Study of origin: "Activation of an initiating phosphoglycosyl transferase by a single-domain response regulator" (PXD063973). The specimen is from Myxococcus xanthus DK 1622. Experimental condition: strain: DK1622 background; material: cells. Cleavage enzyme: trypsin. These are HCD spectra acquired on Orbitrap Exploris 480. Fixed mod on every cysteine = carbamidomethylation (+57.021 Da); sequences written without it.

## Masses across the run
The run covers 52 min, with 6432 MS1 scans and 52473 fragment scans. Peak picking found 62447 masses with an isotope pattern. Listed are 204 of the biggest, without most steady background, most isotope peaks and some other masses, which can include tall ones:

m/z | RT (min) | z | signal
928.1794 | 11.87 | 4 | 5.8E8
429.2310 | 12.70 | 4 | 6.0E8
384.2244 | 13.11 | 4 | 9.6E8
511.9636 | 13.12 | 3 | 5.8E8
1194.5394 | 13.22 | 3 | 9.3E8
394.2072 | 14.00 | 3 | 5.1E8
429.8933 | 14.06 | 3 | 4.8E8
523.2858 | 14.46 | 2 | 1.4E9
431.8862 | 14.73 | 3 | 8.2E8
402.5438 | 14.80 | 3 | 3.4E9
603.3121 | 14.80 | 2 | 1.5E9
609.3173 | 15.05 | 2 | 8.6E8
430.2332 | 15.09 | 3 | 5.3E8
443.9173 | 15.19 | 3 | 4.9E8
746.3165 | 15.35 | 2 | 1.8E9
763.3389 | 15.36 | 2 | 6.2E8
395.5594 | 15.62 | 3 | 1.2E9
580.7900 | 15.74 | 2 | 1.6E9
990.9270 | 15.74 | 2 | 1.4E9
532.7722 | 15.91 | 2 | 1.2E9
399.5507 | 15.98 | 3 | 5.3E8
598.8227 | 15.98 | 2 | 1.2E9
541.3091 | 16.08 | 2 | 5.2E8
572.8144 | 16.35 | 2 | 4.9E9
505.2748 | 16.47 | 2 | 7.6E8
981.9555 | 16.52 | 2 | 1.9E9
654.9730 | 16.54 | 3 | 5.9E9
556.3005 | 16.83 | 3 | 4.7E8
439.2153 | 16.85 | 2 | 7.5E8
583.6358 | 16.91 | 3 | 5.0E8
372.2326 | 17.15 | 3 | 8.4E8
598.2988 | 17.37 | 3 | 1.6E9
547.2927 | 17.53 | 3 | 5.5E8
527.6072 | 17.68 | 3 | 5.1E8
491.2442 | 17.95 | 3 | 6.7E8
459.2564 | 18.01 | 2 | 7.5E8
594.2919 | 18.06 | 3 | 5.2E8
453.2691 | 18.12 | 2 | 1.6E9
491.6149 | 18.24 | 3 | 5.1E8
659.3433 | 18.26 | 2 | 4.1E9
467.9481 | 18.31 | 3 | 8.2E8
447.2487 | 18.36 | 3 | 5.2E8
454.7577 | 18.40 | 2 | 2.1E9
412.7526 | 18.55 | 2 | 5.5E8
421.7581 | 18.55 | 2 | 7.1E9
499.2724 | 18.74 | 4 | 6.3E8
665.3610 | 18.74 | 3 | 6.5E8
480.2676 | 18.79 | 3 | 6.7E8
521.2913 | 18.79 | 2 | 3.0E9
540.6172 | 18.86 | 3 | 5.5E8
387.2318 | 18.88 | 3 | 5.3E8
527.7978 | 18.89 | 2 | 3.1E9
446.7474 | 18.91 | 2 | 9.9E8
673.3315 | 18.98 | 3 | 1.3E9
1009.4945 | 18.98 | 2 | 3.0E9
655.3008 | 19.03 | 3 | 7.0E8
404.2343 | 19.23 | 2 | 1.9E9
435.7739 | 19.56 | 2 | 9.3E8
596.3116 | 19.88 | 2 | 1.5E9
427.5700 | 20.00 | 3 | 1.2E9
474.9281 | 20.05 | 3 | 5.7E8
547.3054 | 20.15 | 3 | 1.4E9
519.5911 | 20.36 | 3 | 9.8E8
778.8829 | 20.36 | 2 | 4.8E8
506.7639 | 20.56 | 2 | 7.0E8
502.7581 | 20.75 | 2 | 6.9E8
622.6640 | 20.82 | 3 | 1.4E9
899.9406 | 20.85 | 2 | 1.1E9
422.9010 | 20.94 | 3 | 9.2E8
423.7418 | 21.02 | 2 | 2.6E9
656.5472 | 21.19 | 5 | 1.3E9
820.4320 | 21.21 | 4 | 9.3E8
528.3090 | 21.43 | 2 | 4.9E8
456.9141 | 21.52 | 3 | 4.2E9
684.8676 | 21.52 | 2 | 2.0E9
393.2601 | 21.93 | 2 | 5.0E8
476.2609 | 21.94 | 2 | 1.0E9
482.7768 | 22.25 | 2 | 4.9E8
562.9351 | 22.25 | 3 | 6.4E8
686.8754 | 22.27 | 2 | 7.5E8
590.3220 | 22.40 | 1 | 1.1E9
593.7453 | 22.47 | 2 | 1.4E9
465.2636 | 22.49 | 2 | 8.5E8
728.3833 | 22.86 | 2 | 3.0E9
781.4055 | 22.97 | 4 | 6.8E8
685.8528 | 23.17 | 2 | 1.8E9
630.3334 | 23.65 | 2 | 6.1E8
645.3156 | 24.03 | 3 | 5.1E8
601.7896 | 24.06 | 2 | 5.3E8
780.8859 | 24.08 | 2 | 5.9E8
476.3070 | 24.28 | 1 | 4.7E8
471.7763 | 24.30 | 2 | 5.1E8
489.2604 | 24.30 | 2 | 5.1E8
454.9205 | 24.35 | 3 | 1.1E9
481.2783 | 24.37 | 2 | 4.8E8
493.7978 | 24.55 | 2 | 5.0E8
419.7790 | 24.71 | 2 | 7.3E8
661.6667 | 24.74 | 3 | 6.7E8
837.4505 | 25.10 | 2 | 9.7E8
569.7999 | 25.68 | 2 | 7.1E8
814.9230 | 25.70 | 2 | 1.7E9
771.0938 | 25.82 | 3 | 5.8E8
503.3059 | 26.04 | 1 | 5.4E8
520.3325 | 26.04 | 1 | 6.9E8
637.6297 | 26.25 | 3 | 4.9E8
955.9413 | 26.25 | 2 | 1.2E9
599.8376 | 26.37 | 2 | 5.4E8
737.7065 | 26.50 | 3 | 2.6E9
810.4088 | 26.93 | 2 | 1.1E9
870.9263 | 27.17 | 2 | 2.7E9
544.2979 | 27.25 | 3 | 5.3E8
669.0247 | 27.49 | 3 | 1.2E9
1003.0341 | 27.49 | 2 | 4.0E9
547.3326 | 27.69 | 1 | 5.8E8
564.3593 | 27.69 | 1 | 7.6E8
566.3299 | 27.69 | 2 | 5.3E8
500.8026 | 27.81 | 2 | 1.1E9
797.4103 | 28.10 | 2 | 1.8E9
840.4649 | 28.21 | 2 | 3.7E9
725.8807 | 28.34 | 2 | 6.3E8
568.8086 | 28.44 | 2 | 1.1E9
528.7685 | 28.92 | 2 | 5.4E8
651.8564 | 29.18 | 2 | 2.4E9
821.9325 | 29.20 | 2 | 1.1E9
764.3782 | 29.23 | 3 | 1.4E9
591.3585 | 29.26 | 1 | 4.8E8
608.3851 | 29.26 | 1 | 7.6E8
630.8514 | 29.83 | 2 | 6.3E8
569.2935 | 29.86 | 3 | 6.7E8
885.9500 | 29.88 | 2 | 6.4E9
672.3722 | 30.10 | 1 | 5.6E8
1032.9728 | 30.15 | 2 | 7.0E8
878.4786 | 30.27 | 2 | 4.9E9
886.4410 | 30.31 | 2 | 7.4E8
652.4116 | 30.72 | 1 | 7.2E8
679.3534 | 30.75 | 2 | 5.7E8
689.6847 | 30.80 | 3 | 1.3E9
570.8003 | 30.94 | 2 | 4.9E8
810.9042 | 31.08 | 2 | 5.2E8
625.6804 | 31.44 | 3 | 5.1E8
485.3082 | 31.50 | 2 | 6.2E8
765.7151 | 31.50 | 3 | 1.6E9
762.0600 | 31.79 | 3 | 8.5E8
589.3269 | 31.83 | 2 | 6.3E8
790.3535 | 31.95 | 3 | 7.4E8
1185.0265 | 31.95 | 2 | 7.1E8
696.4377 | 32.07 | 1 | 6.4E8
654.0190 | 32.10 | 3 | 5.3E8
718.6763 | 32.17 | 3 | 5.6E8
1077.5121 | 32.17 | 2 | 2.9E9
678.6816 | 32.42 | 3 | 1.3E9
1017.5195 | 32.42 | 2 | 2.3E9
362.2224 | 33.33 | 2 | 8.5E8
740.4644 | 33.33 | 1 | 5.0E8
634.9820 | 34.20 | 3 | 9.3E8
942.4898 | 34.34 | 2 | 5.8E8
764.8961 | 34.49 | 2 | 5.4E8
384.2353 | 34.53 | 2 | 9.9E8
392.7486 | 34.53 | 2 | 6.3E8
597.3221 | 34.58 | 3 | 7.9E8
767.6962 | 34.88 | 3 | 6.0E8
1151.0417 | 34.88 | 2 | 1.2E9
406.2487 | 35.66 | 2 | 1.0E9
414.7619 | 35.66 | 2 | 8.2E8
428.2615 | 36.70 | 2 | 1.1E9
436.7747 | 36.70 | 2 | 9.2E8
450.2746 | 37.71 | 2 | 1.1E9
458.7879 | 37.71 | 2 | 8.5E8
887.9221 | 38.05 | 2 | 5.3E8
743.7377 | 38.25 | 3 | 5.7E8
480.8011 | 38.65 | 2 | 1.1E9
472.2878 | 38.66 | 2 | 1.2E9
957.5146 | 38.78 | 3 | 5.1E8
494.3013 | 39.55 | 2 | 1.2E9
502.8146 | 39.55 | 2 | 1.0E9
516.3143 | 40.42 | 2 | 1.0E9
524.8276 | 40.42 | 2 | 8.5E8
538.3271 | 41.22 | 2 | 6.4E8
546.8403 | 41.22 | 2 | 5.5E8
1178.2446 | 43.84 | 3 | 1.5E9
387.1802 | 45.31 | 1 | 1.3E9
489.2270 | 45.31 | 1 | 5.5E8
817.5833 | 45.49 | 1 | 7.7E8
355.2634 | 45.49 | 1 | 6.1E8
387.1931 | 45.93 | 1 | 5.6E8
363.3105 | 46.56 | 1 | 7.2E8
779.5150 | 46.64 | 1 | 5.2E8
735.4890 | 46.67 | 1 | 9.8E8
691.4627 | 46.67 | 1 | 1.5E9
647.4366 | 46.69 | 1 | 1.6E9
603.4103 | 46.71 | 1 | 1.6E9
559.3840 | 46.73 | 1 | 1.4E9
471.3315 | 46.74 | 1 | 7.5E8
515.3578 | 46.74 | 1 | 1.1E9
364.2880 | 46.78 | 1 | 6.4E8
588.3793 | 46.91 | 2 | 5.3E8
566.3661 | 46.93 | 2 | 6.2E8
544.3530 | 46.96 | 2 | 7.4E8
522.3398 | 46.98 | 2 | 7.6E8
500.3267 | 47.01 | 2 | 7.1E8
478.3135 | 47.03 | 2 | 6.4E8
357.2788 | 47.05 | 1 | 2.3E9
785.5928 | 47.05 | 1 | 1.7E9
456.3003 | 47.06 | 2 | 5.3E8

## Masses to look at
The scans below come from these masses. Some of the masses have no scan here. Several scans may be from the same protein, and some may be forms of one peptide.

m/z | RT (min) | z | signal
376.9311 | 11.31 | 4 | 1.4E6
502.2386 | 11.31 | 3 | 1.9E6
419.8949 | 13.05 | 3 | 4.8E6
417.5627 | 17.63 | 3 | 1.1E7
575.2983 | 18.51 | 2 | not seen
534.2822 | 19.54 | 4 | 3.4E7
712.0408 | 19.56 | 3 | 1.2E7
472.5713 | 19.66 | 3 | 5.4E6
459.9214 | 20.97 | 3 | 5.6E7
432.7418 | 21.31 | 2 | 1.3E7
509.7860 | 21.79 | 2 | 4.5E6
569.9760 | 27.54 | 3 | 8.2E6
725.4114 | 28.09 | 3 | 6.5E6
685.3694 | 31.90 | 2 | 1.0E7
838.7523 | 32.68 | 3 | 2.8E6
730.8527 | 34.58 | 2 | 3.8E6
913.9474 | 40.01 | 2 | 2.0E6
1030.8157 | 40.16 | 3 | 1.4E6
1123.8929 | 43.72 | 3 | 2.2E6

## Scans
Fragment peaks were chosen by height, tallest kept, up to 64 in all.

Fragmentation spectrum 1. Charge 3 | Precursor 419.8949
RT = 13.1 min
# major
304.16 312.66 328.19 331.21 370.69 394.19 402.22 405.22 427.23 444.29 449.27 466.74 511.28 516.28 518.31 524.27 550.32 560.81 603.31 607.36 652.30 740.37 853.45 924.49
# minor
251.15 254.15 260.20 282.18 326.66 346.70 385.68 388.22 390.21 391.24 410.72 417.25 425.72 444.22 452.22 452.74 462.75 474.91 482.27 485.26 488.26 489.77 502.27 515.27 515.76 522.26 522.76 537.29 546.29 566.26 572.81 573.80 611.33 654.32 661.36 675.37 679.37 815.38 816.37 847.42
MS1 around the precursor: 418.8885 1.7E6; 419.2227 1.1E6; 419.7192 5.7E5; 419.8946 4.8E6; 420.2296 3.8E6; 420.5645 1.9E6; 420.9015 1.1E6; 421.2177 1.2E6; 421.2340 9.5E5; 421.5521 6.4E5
Top candidate: HVPAIHGELER, 0.99
Explained peaks:
mz,ion
304.16,y2 +ER
417.25,y3 +L
546.29,y4 +E
603.31,y5 +G
740.37,y6 +H
370.69,y6²⁺
853.45,y7 +I
427.23,y7²⁺
924.49,y8 +A
462.75,y8²⁺
511.28,y9²⁺ +P
560.81,y10²⁺ +V
405.22,b4
518.31,b5 +I
328.19,b6²⁺ +H
502.27,y9-H2O²⁺
251.15,internal IH
282.18,internal PAI
Likely interfering peptide: HKADEAYLVGR (3+), giving y3 331.21, y4 444.29, b4 452.22, y5 607.36, b6 652.30

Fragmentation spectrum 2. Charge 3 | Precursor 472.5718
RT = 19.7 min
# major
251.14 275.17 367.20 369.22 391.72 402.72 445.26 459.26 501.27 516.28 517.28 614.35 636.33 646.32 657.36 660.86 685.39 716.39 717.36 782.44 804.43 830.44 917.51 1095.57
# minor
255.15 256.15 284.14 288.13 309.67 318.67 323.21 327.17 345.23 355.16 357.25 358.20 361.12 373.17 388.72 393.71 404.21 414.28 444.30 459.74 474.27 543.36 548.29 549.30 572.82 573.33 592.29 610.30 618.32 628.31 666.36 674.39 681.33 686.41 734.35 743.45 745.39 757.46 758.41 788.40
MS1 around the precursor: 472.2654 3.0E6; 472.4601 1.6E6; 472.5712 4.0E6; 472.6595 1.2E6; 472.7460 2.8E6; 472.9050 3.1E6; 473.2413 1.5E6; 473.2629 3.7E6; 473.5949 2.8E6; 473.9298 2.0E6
Top candidate: EKPWSAAECLPK, 0.90
Explained peaks:
mz,ion
357.25,y3 +LPK
517.28,y4 +C
646.32,y5 +E
717.36,y6 +A
788.40,y7 +A
628.31,b5
610.30,b5-H2O
681.33,b6-H2O

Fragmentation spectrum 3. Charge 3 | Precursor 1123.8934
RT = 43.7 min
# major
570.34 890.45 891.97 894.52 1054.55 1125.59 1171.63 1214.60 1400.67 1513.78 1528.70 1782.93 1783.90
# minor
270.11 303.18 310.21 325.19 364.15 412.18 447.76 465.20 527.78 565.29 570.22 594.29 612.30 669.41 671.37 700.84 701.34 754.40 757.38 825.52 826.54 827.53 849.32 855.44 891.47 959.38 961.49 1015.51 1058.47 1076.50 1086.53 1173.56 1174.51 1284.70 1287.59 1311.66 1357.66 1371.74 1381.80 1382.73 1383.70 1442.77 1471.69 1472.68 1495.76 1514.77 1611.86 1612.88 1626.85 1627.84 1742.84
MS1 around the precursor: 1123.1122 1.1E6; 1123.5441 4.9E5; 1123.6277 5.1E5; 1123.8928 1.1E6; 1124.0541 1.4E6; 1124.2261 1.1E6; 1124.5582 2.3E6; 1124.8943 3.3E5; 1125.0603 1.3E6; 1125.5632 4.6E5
Top candidate: LLTDDLTQDAQWLITLGCGEACPQVPGLQR picked at isotope +1, 0.99
Explained peaks:
mz,ion
303.18,y2 +QR
570.34,y5 +PGL
669.41,y6 +V
894.52,y8 +PQ
447.76,y8²⁺
1054.55,y9 +C
527.78,y9²⁺
1125.59,y10 +A
1311.66,y12 +GE
1471.69,y13 +C
1528.70,y14 +G
1742.84,y16 +TL
671.37,b6
1015.51,b9 +TQD
1086.53,b10 +A
1214.60,b11 +Q
1400.67,b12 +W
1513.78,b13 +L
1626.85,b14 +I
310.21,b3-H2O
754.40,b7-H2O
1495.76,b13-H2O
325.19,internal PQV

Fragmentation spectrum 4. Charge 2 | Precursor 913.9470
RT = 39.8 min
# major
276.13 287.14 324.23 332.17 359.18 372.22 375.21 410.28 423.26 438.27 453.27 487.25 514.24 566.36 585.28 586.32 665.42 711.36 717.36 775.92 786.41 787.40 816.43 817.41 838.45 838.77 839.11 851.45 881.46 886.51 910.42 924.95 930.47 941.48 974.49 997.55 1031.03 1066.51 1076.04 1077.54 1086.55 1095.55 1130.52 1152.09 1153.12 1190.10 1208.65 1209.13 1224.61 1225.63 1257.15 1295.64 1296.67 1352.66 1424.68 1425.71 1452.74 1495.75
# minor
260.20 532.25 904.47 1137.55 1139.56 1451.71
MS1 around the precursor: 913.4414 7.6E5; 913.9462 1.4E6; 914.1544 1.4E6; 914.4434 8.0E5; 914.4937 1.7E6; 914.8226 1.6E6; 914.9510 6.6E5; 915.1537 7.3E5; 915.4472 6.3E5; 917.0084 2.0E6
Top candidate: SLMAEAFFNVMVDPQK, 0.99
Explained peaks:
mz,ion
372.22,y3 +PQK
487.25,y4 +D
586.32,y5 +V
717.36,y6 +M
816.43,y7 +V
930.47,y8 +N
1077.54,y9 +F
1224.61,y10 +F
1295.64,y11 +A
1424.68,y12 +E
1495.75,y13 +A
332.17,b3 +SLM
532.25,b5 +AE
514.24,b5-H2O
585.28,b6-H2O

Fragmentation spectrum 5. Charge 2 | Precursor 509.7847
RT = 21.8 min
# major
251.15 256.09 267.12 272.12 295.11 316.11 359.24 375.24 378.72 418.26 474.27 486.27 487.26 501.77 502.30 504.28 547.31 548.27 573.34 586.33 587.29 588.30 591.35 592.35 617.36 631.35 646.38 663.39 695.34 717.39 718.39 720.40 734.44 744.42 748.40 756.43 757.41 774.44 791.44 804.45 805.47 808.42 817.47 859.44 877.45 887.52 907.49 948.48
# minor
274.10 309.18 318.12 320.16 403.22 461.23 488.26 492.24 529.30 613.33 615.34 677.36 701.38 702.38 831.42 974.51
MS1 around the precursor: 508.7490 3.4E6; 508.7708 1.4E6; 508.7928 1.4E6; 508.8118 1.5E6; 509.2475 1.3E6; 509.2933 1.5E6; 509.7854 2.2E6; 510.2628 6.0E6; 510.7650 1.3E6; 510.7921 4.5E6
Top candidate: MIQVEGLTK, 0.95
Explained peaks:
mz,ion
418.26,y4
547.31,y5 +E
646.38,y6 +V
774.44,y7 +Q
887.52,y8 +I
529.30,y5-H2O
756.43,y7-H2O
757.41,y7-NH3
378.72,y7-H2O²⁺
Likely interfering peptide: AAEMLESLR (2+), giving b3 272.12, y3 375.24, y4 504.28, y5 617.36, y6 748.40, y7 877.45, y8 948.48

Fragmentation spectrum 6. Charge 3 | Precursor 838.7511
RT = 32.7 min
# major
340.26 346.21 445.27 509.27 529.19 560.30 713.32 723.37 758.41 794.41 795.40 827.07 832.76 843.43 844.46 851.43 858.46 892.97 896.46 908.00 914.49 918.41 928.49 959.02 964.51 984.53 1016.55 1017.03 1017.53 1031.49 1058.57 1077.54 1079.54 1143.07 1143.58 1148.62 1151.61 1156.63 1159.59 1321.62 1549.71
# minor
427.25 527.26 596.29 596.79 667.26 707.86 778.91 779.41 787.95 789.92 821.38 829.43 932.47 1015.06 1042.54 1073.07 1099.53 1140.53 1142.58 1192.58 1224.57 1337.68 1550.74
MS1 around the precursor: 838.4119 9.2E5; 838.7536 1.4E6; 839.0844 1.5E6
Top candidate: QTSNDLAVEAAAALKLPCVGGSDAR, 0.90
Explained peaks:
mz,ion
918.41,y9
1031.49,y10 +L
1159.59,y11 +K
707.86,y14²⁺ +AAL
778.91,y16²⁺ +AA
843.43,y17²⁺ +E
892.97,y18²⁺ +V
928.49,y19²⁺ +A
1042.54,y21²⁺ +DL
1143.07,y23²⁺ +SN
1077.54,b22²⁺
1142.58,y11-NH3
529.19,b5-NH3
713.32,b7-NH3
1224.57,b13-H2O
1337.68,b14-H2O
789.92,b16-H2O²⁺
832.76,precursor-H2O³⁺
Likely interfering peptide: LLLAESGTEYEDIDLGAYDVQAK (3+), giving b3 340.26, y3 346.21, y4 445.27, y5 560.30, b14 1549.71

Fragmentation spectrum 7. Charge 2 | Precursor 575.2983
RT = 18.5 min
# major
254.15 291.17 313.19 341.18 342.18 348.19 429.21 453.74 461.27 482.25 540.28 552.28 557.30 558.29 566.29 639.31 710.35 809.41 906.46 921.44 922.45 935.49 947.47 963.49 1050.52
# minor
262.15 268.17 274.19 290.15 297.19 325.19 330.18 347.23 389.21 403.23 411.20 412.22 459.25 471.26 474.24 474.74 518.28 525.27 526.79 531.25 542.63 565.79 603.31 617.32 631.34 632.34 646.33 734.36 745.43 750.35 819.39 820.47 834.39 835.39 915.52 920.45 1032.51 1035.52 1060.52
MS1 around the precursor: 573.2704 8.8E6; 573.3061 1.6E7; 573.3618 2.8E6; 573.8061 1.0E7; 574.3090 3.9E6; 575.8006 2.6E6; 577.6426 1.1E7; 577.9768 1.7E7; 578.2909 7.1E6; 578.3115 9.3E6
Top candidate: VSGPVASYVDR, 0.99
Explained peaks:
mz,ion
290.15,y2 +DR
389.21,y3 +V
552.28,y4 +Y
639.31,y5 +S
710.35,y6 +A
809.41,y7 +V
906.46,y8 +P
453.74,y8²⁺
963.49,y9 +G
482.25,y9²⁺
1050.52,y10 +S
341.18,b4
1032.51,y10-H2O
313.19,a4
566.29,precursor-H2O²⁺
254.15,internal GPV
268.17,internal PVA
325.19,internal GPVA
617.32,internal PVASYV

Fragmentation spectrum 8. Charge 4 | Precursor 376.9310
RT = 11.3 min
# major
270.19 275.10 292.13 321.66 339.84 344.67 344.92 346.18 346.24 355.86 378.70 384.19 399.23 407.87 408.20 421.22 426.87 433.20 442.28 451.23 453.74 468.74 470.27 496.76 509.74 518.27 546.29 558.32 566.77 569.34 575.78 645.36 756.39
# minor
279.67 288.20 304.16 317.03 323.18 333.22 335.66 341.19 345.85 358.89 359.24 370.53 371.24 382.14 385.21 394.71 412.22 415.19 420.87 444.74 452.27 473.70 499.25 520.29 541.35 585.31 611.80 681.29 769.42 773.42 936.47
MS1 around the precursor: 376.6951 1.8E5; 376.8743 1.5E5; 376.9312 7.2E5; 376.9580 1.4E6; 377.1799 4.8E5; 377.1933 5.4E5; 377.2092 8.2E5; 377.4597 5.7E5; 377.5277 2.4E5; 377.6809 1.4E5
Top candidate: EPGADEHALDHVSK, 0.99
Explained peaks:
mz,ion
333.22,y3 +VSK
470.27,y4 +H
769.42,y7 +ALD
385.21,y7²⁺
453.74,y8²⁺ +H
518.27,y9²⁺ +E
345.85,y9³⁺
575.78,y10²⁺ +D
384.19,y10³⁺
407.87,y11³⁺ +A
426.87,y12³⁺ +G
344.67,y13⁴⁺ +P
452.27,y4-H2O
341.19,y6-NH3²⁺
444.74,y8-H2O²⁺
566.77,y10-H2O²⁺
382.14,internal DEH
344.92,y13⁴⁺ 13C
408.20,y11³⁺ 13C
Likely interfering peptide: RIEAVYQSPDKAK (4+), giving b2 270.19, y3 346.24, b3 399.23, y5 558.32, b5 569.34, y6 645.36, y7 773.42

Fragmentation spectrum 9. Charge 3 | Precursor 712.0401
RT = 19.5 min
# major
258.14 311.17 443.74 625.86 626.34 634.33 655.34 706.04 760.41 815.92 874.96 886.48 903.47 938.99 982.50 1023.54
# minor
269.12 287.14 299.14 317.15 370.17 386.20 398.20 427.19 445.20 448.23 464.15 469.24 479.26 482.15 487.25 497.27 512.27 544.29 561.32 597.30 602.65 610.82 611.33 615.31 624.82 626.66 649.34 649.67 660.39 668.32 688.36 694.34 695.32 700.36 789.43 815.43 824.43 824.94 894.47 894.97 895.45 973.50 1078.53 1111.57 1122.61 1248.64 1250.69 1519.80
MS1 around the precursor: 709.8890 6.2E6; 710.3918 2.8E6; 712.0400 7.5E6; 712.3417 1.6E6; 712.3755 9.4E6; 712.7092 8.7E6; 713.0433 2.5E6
Top candidate: AVSAGTQPGDKVHPEVLAAMR, 0.99
Explained peaks:
mz,ion
448.23,y4
561.32,y5 +L
660.39,y6 +V
789.43,y7 +E
886.48,y8 +P
443.74,y8²⁺
1023.54,y9 +H
512.27,y9²⁺
1122.61,y10 +V
625.86,y11²⁺ +K
1519.80,y14 +PGD
760.41,y14²⁺
824.43,y15²⁺ +Q
874.96,y16²⁺ +T
903.47,y17²⁺ +G
938.99,y18²⁺ +A
982.50,y19²⁺ +S
655.34,y19³⁺
688.36,y20³⁺ +V
258.14,b3 +AVS
386.20,b5 +AG
487.25,b6 +T
615.31,b7 +Q
1111.57,b12
1248.64,b13 +H
624.82,b13²⁺
544.29,y5-NH3
815.43,y15-H2O²⁺
815.92,y15-NH3²⁺
894.47,y17-H2O²⁺
894.97,y17-NH3²⁺
973.50,y19-H2O²⁺
311.17,b4-H2O
469.24,b6-H2O
597.30,b7-H2O
706.04,precursor-H2O³⁺
269.12,internal GTQ-H2O
287.14,internal GTQ
317.15,internal SAGT
398.20,internal PGDK
497.27,internal PGDKV
634.33,internal PGDKVH
824.94,y15²⁺ 13C

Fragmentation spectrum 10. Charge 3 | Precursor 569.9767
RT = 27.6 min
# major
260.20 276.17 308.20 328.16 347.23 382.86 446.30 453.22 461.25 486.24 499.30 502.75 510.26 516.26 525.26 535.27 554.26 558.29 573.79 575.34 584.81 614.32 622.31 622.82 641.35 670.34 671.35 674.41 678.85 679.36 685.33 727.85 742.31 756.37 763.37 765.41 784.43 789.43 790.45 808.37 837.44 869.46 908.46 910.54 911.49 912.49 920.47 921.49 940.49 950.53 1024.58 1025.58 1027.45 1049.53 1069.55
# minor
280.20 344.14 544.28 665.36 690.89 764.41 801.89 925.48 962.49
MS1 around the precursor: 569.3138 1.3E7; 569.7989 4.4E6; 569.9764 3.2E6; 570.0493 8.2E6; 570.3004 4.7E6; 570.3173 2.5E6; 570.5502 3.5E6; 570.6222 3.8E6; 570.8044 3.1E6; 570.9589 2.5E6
Top candidate: AGAQVIVEALAAQSHSR, 0.90
Explained peaks:
mz,ion
486.24,y4
685.33,y6 +AQ
756.37,y7 +A
869.46,y8 +L
940.49,y9 +A
1069.55,y10 +E
535.27,y10²⁺
584.81,y11²⁺ +V
641.35,y12²⁺ +I
690.89,y13²⁺ +V
328.16,b4
Likely interfering peptide: AAVPSHYHVSPPLMDVEVSLK (4+), giving y2 260.20, y3 347.23, y4 446.30, y5 575.34, y6 674.41, y7 789.43, y8 920.47, b9 962.49

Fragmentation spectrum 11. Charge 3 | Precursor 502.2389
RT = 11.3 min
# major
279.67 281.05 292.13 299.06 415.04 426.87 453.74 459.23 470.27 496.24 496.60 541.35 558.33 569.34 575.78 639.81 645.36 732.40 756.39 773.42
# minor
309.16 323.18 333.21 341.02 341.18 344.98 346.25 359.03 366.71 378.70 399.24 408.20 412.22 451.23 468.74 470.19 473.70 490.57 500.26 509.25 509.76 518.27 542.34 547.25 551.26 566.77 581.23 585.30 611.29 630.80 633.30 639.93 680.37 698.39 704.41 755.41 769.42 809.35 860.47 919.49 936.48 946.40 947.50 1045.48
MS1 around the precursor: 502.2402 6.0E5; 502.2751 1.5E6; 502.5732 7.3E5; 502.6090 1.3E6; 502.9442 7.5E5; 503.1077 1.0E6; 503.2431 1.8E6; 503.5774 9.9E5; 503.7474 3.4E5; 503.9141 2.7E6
Same neutral mass as scan 8, in a different charge state and at about the same time. Shared peaks include scan 8's y3, y4, y7, y8²⁺, y9²⁺, y10²⁺ and y12³⁺.
Top candidate: EPGADEHALDHVSK, 0.99
Explained peaks:
mz,ion
333.21,y3 +VSK
470.27,y4 +H
585.30,y5 +D
698.39,y6 +L
769.42,y7 +A
453.74,y8²⁺ +H
518.27,y9²⁺ +E
575.78,y10²⁺ +D
611.29,y11²⁺ +A
639.81,y12²⁺ +G
426.87,y12³⁺
459.23,y13³⁺ +P
470.19,b5
680.37,y6-H2O
341.18,y6-NH3²⁺
509.25,y9-H2O²⁺
566.77,y10-H2O²⁺
630.80,y12-H2O²⁺
496.24,precursor-H2O³⁺
Likely interfering peptide: RIEAVYQSPDKAK (3+), giving y3 346.25, b3 399.24, y5 558.33, b5 569.34, y6 645.36, b6 732.40, y7 773.42, b7 860.47, y8 936.48, b8 947.50

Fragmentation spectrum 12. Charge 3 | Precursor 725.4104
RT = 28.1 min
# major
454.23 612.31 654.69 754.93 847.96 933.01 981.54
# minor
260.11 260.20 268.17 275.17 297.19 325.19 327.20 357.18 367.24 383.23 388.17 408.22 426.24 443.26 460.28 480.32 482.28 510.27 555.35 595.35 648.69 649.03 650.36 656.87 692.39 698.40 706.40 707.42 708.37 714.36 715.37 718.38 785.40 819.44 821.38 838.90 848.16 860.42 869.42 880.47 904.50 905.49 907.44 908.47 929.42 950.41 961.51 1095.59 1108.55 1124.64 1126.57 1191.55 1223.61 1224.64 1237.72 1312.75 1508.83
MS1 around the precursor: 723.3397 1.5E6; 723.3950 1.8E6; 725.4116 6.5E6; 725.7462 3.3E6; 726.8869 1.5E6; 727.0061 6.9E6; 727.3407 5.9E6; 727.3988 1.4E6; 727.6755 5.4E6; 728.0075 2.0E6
Top candidate: VLPGLGEPVPVRLETSSPAAGK, 0.99
Explained peaks:
mz,ion
275.17,y3 +AGK
443.26,y5 +PA
718.38,y8 +TSS
656.87,y13²⁺
706.40,y14²⁺ +V
1508.83,y15 +P
754.93,y15²⁺
819.44,y16²⁺ +E
847.96,y17²⁺ +G
904.50,y18²⁺ +L
933.01,y19²⁺ +G
981.54,y20²⁺ +P
654.69,y20³⁺
692.39,y21³⁺ +L
367.24,b4
480.32,b5 +L
426.24,y5-NH3
268.17,internal LPG
325.19,internal PGLG
357.18,internal GLGE
454.23,internal PGLGE
Likely interfering peptide: NVLGQDGVIPTPIK (2+), giving y2 260.20, b3 327.20, y5 555.35, y11 1124.64, y12 1237.72

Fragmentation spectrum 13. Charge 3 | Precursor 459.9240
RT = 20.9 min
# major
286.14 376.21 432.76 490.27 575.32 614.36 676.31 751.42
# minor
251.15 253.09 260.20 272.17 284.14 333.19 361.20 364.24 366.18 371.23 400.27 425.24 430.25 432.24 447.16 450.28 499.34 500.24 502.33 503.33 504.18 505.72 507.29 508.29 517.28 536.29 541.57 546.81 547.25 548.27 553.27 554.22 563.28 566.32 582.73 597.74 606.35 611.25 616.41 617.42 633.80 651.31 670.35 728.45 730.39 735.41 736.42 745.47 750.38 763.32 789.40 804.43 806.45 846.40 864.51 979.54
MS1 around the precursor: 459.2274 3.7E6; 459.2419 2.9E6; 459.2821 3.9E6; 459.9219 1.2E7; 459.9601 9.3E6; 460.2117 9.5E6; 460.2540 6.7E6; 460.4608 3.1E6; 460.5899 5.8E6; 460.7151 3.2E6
Top candidate: DIGIDLHDVKPR, 0.90
Explained peaks:
mz,ion
272.17,y2 +PR
400.27,y3 +K
499.34,y4 +V
614.36,y5 +D
751.42,y6 +H
376.21,y6²⁺
864.51,y7 +L
432.76,y7²⁺
979.54,y8 +D
490.27,y8²⁺
546.81,y9²⁺ +I
575.32,y10²⁺ +G
286.14,b3 +DIG
566.32,y10-H2O²⁺
251.15,internal LH
253.09,internal HD
366.18,internal DLH

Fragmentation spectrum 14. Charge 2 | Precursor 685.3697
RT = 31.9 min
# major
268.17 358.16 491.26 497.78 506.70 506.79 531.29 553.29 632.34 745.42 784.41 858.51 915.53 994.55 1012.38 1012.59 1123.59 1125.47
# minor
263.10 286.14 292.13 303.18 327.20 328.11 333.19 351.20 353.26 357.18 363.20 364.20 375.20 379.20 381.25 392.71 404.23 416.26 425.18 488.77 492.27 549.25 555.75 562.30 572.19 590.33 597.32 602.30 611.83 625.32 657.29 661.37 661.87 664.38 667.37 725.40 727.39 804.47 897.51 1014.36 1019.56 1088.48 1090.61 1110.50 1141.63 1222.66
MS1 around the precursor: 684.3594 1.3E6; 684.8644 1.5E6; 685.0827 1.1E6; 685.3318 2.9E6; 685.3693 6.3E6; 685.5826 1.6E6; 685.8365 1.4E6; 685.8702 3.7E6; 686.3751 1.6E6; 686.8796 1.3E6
Top candidate: DLEPGIITDLAGR, 0.99
Explained peaks:
mz,ion
303.18,y3 +AGR
416.26,y4 +L
531.29,y5 +D
632.34,y6 +T
745.42,y7 +I
858.51,y8 +I
915.53,y9 +G
506.79,y10²⁺ +P
1141.63,y11 +E
358.16,b3 +DLE
625.32,b6 +PGI
897.51,y9-H2O
597.32,a6
268.17,internal PGI
357.18,internal DLAG
381.25,internal PGII
Likely interfering peptide: MMGHDLPDDLYGAVVEPLGHVSAASR (4+), giving y4 404.23, y5 491.26, y6 590.33, y7 727.39, y8 784.41, y10 994.55, y11 1123.59, b10 1125.47, y12 1222.66

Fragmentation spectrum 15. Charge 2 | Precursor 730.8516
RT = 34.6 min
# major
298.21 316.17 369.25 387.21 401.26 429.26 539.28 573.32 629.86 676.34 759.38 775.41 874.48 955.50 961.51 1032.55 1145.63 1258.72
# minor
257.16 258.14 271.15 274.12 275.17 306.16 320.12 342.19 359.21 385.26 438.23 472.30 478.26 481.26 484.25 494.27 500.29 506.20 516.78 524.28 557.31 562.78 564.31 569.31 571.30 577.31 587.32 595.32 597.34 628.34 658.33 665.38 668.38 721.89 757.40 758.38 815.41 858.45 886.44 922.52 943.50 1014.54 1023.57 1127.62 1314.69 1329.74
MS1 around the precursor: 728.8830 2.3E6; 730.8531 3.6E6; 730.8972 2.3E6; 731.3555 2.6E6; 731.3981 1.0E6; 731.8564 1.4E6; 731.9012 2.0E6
Top candidate: GDFWPVMAGDLPR, 0.99
Explained peaks:
mz,ion
385.26,y3 +LPR
557.31,y5 +GD
628.34,y6 +A
759.38,y7 +M
858.45,y8 +V
955.50,y9 +P
478.26,y9²⁺
571.30,y10²⁺ +W
320.12,b3 +GDF
506.20,b4 +W
306.16,y6-NH3²⁺
562.78,y10-NH3²⁺

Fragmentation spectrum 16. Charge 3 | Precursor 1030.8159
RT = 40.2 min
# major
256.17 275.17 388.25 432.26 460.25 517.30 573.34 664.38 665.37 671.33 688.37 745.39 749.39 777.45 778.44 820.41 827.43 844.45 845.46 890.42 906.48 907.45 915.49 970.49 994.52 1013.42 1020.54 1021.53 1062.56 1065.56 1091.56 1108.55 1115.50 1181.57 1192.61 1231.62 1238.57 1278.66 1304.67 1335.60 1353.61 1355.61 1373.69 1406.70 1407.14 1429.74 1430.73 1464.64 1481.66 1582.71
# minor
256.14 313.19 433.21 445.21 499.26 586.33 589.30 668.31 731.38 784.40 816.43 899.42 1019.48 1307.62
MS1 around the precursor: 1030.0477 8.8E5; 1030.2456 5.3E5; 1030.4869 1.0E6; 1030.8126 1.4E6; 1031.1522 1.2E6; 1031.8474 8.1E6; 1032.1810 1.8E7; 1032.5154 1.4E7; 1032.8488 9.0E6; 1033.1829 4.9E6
Top candidate: AALFGLDGVAFTETNTQDGCDELFEIGAK picked at isotope +1, 0.75; else AALFGLDGVAFTETN(+0.98)TQDGCDELFEIGAK, 0.20
Explained peaks, taking the likeliest candidate:
mz,ion
275.17,y3 +GAK
388.25,y4 +I
517.30,y5 +E
664.38,y6 +F
777.45,y7 +L
906.48,y8 +E
1021.53,y9 +D
1181.57,y10 +C
1238.57,y11 +G
1353.61,y12 +D
1481.66,y13 +Q
1582.71,y14 +T
256.17,b3 +AAL
460.25,b5 +FG
573.34,b6 +L
688.37,b7 +D
745.39,b8 +G
844.45,b9 +V
915.49,b10 +A
1062.56,b11 +F
1335.60,y12-H2O
668.31,y12-H2O²⁺
1464.64,y13-NH3
432.26,a5
433.21,internal FGLD
445.21,internal TNTQ

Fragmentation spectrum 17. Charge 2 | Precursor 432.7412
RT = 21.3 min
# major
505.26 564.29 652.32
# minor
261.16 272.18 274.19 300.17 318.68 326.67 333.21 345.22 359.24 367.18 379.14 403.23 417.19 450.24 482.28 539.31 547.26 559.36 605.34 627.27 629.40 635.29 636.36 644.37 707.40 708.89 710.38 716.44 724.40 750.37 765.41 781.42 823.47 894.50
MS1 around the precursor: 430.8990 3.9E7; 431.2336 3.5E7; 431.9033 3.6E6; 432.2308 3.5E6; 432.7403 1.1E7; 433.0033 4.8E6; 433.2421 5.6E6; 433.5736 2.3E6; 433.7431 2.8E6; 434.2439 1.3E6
Top candidate: VIFACVR, 0.95
Explained peaks:
mz,ion
274.19,y2 +VR
505.26,y4 +AC
652.32,y5 +F
326.67,y5²⁺
765.41,y6 +I
417.19,y3-NH3
261.16,internal IF
379.14,internal FAC

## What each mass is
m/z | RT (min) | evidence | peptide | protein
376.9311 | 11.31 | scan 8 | EPGADEHALDHVSK | Transporter (Q1CXH1)
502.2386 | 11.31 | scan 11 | EPGADEHALDHVSK | Transporter (Q1CXH1)
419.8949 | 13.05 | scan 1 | HVPAIHGELER | kynA
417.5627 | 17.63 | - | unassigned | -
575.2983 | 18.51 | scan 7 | VSGPVASYVDR | Transporter (Q1CXH1)
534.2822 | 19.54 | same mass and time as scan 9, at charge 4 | AVSAGTQPGDKVHPEVLAAMR | Arsenate reductase (Q1DET0)
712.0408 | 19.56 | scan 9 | AVSAGTQPGDKVHPEVLAAMR | Arsenate reductase (Q1DET0)
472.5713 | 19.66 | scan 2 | EKPWSAAECLPK | Polymerase/histidinol phosphatase N-terminal domain-containing protein (Q1D639)
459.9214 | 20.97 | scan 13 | DIGIDLHDVKPR | Arsenate reductase (Q1DET0)
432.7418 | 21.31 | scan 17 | VIFACVR | Arsenate reductase (Q1DET0)
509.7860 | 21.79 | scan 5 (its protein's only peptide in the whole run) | MIQVEGLTK | ABC transporter, ATP-binding protein (Q1DC24) (rests on one peptide)
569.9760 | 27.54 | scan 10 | AGAQVIVEALAAQSHSR | Transporter (Q1CXH1)
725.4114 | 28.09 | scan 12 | VLPGLGEPVPVRLETSSPAAGK | Transporter (Q1CXH1)
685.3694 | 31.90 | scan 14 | DLEPGIITDLAGR | kynA
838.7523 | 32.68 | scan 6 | QTSNDLAVEAAAALKLPCVGGSDAR | Polymerase/histidinol phosphatase N-terminal domain-containing protein (Q1D639)
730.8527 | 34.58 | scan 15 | GDFWPVMAGDLPR | Polymerase/histidinol phosphatase N-terminal domain-containing protein (Q1D639)
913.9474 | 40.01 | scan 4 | SLMAEAFFNVMVDPQK | Arsenate reductase (Q1DET0)
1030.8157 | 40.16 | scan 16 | AALFGLDGVAFTETNTQDGCDELFEIGAK picked at isotope +1 (uncertain) | Polymerase/histidinol phosphatase N-terminal domain-containing protein (Q1D639)
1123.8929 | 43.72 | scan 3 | LLTDDLTQDAQWLITLGCGEACPQVPGLQR picked at isotope +1 | Arsenate reductase (Q1DET0)

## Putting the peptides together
- Scans 1 and 14: 2 peptides of Tryptophan 2,3-dioxygenase (kynA, Q1CVR6). These scans cover residues 9-21 and 151-161 of its 291 residues.
- Scans 2, 6, 15 and 16: 4 peptides of Polymerase/histidinol phosphatase N-terminal domain-containing protein (MXAN_3697, Q1D639). These scans cover residues 26-54, 94-105, 149-173 and 203-215 of its 242 residues.
- Scans 3, 4, 9, 13 and 17: 5 peptides of Arsenate reductase (MXAN_0575, Q1DET0). These scans cover residues 4-10, 15-30 and 33-95 of its 135 residues.
- Scans 7, 8, 10, 11 and 12: 4 peptides of Transporter (MXAN_6785, Q1CXH1). These scans cover residues 378-388 and 574-626 of its 699 residues.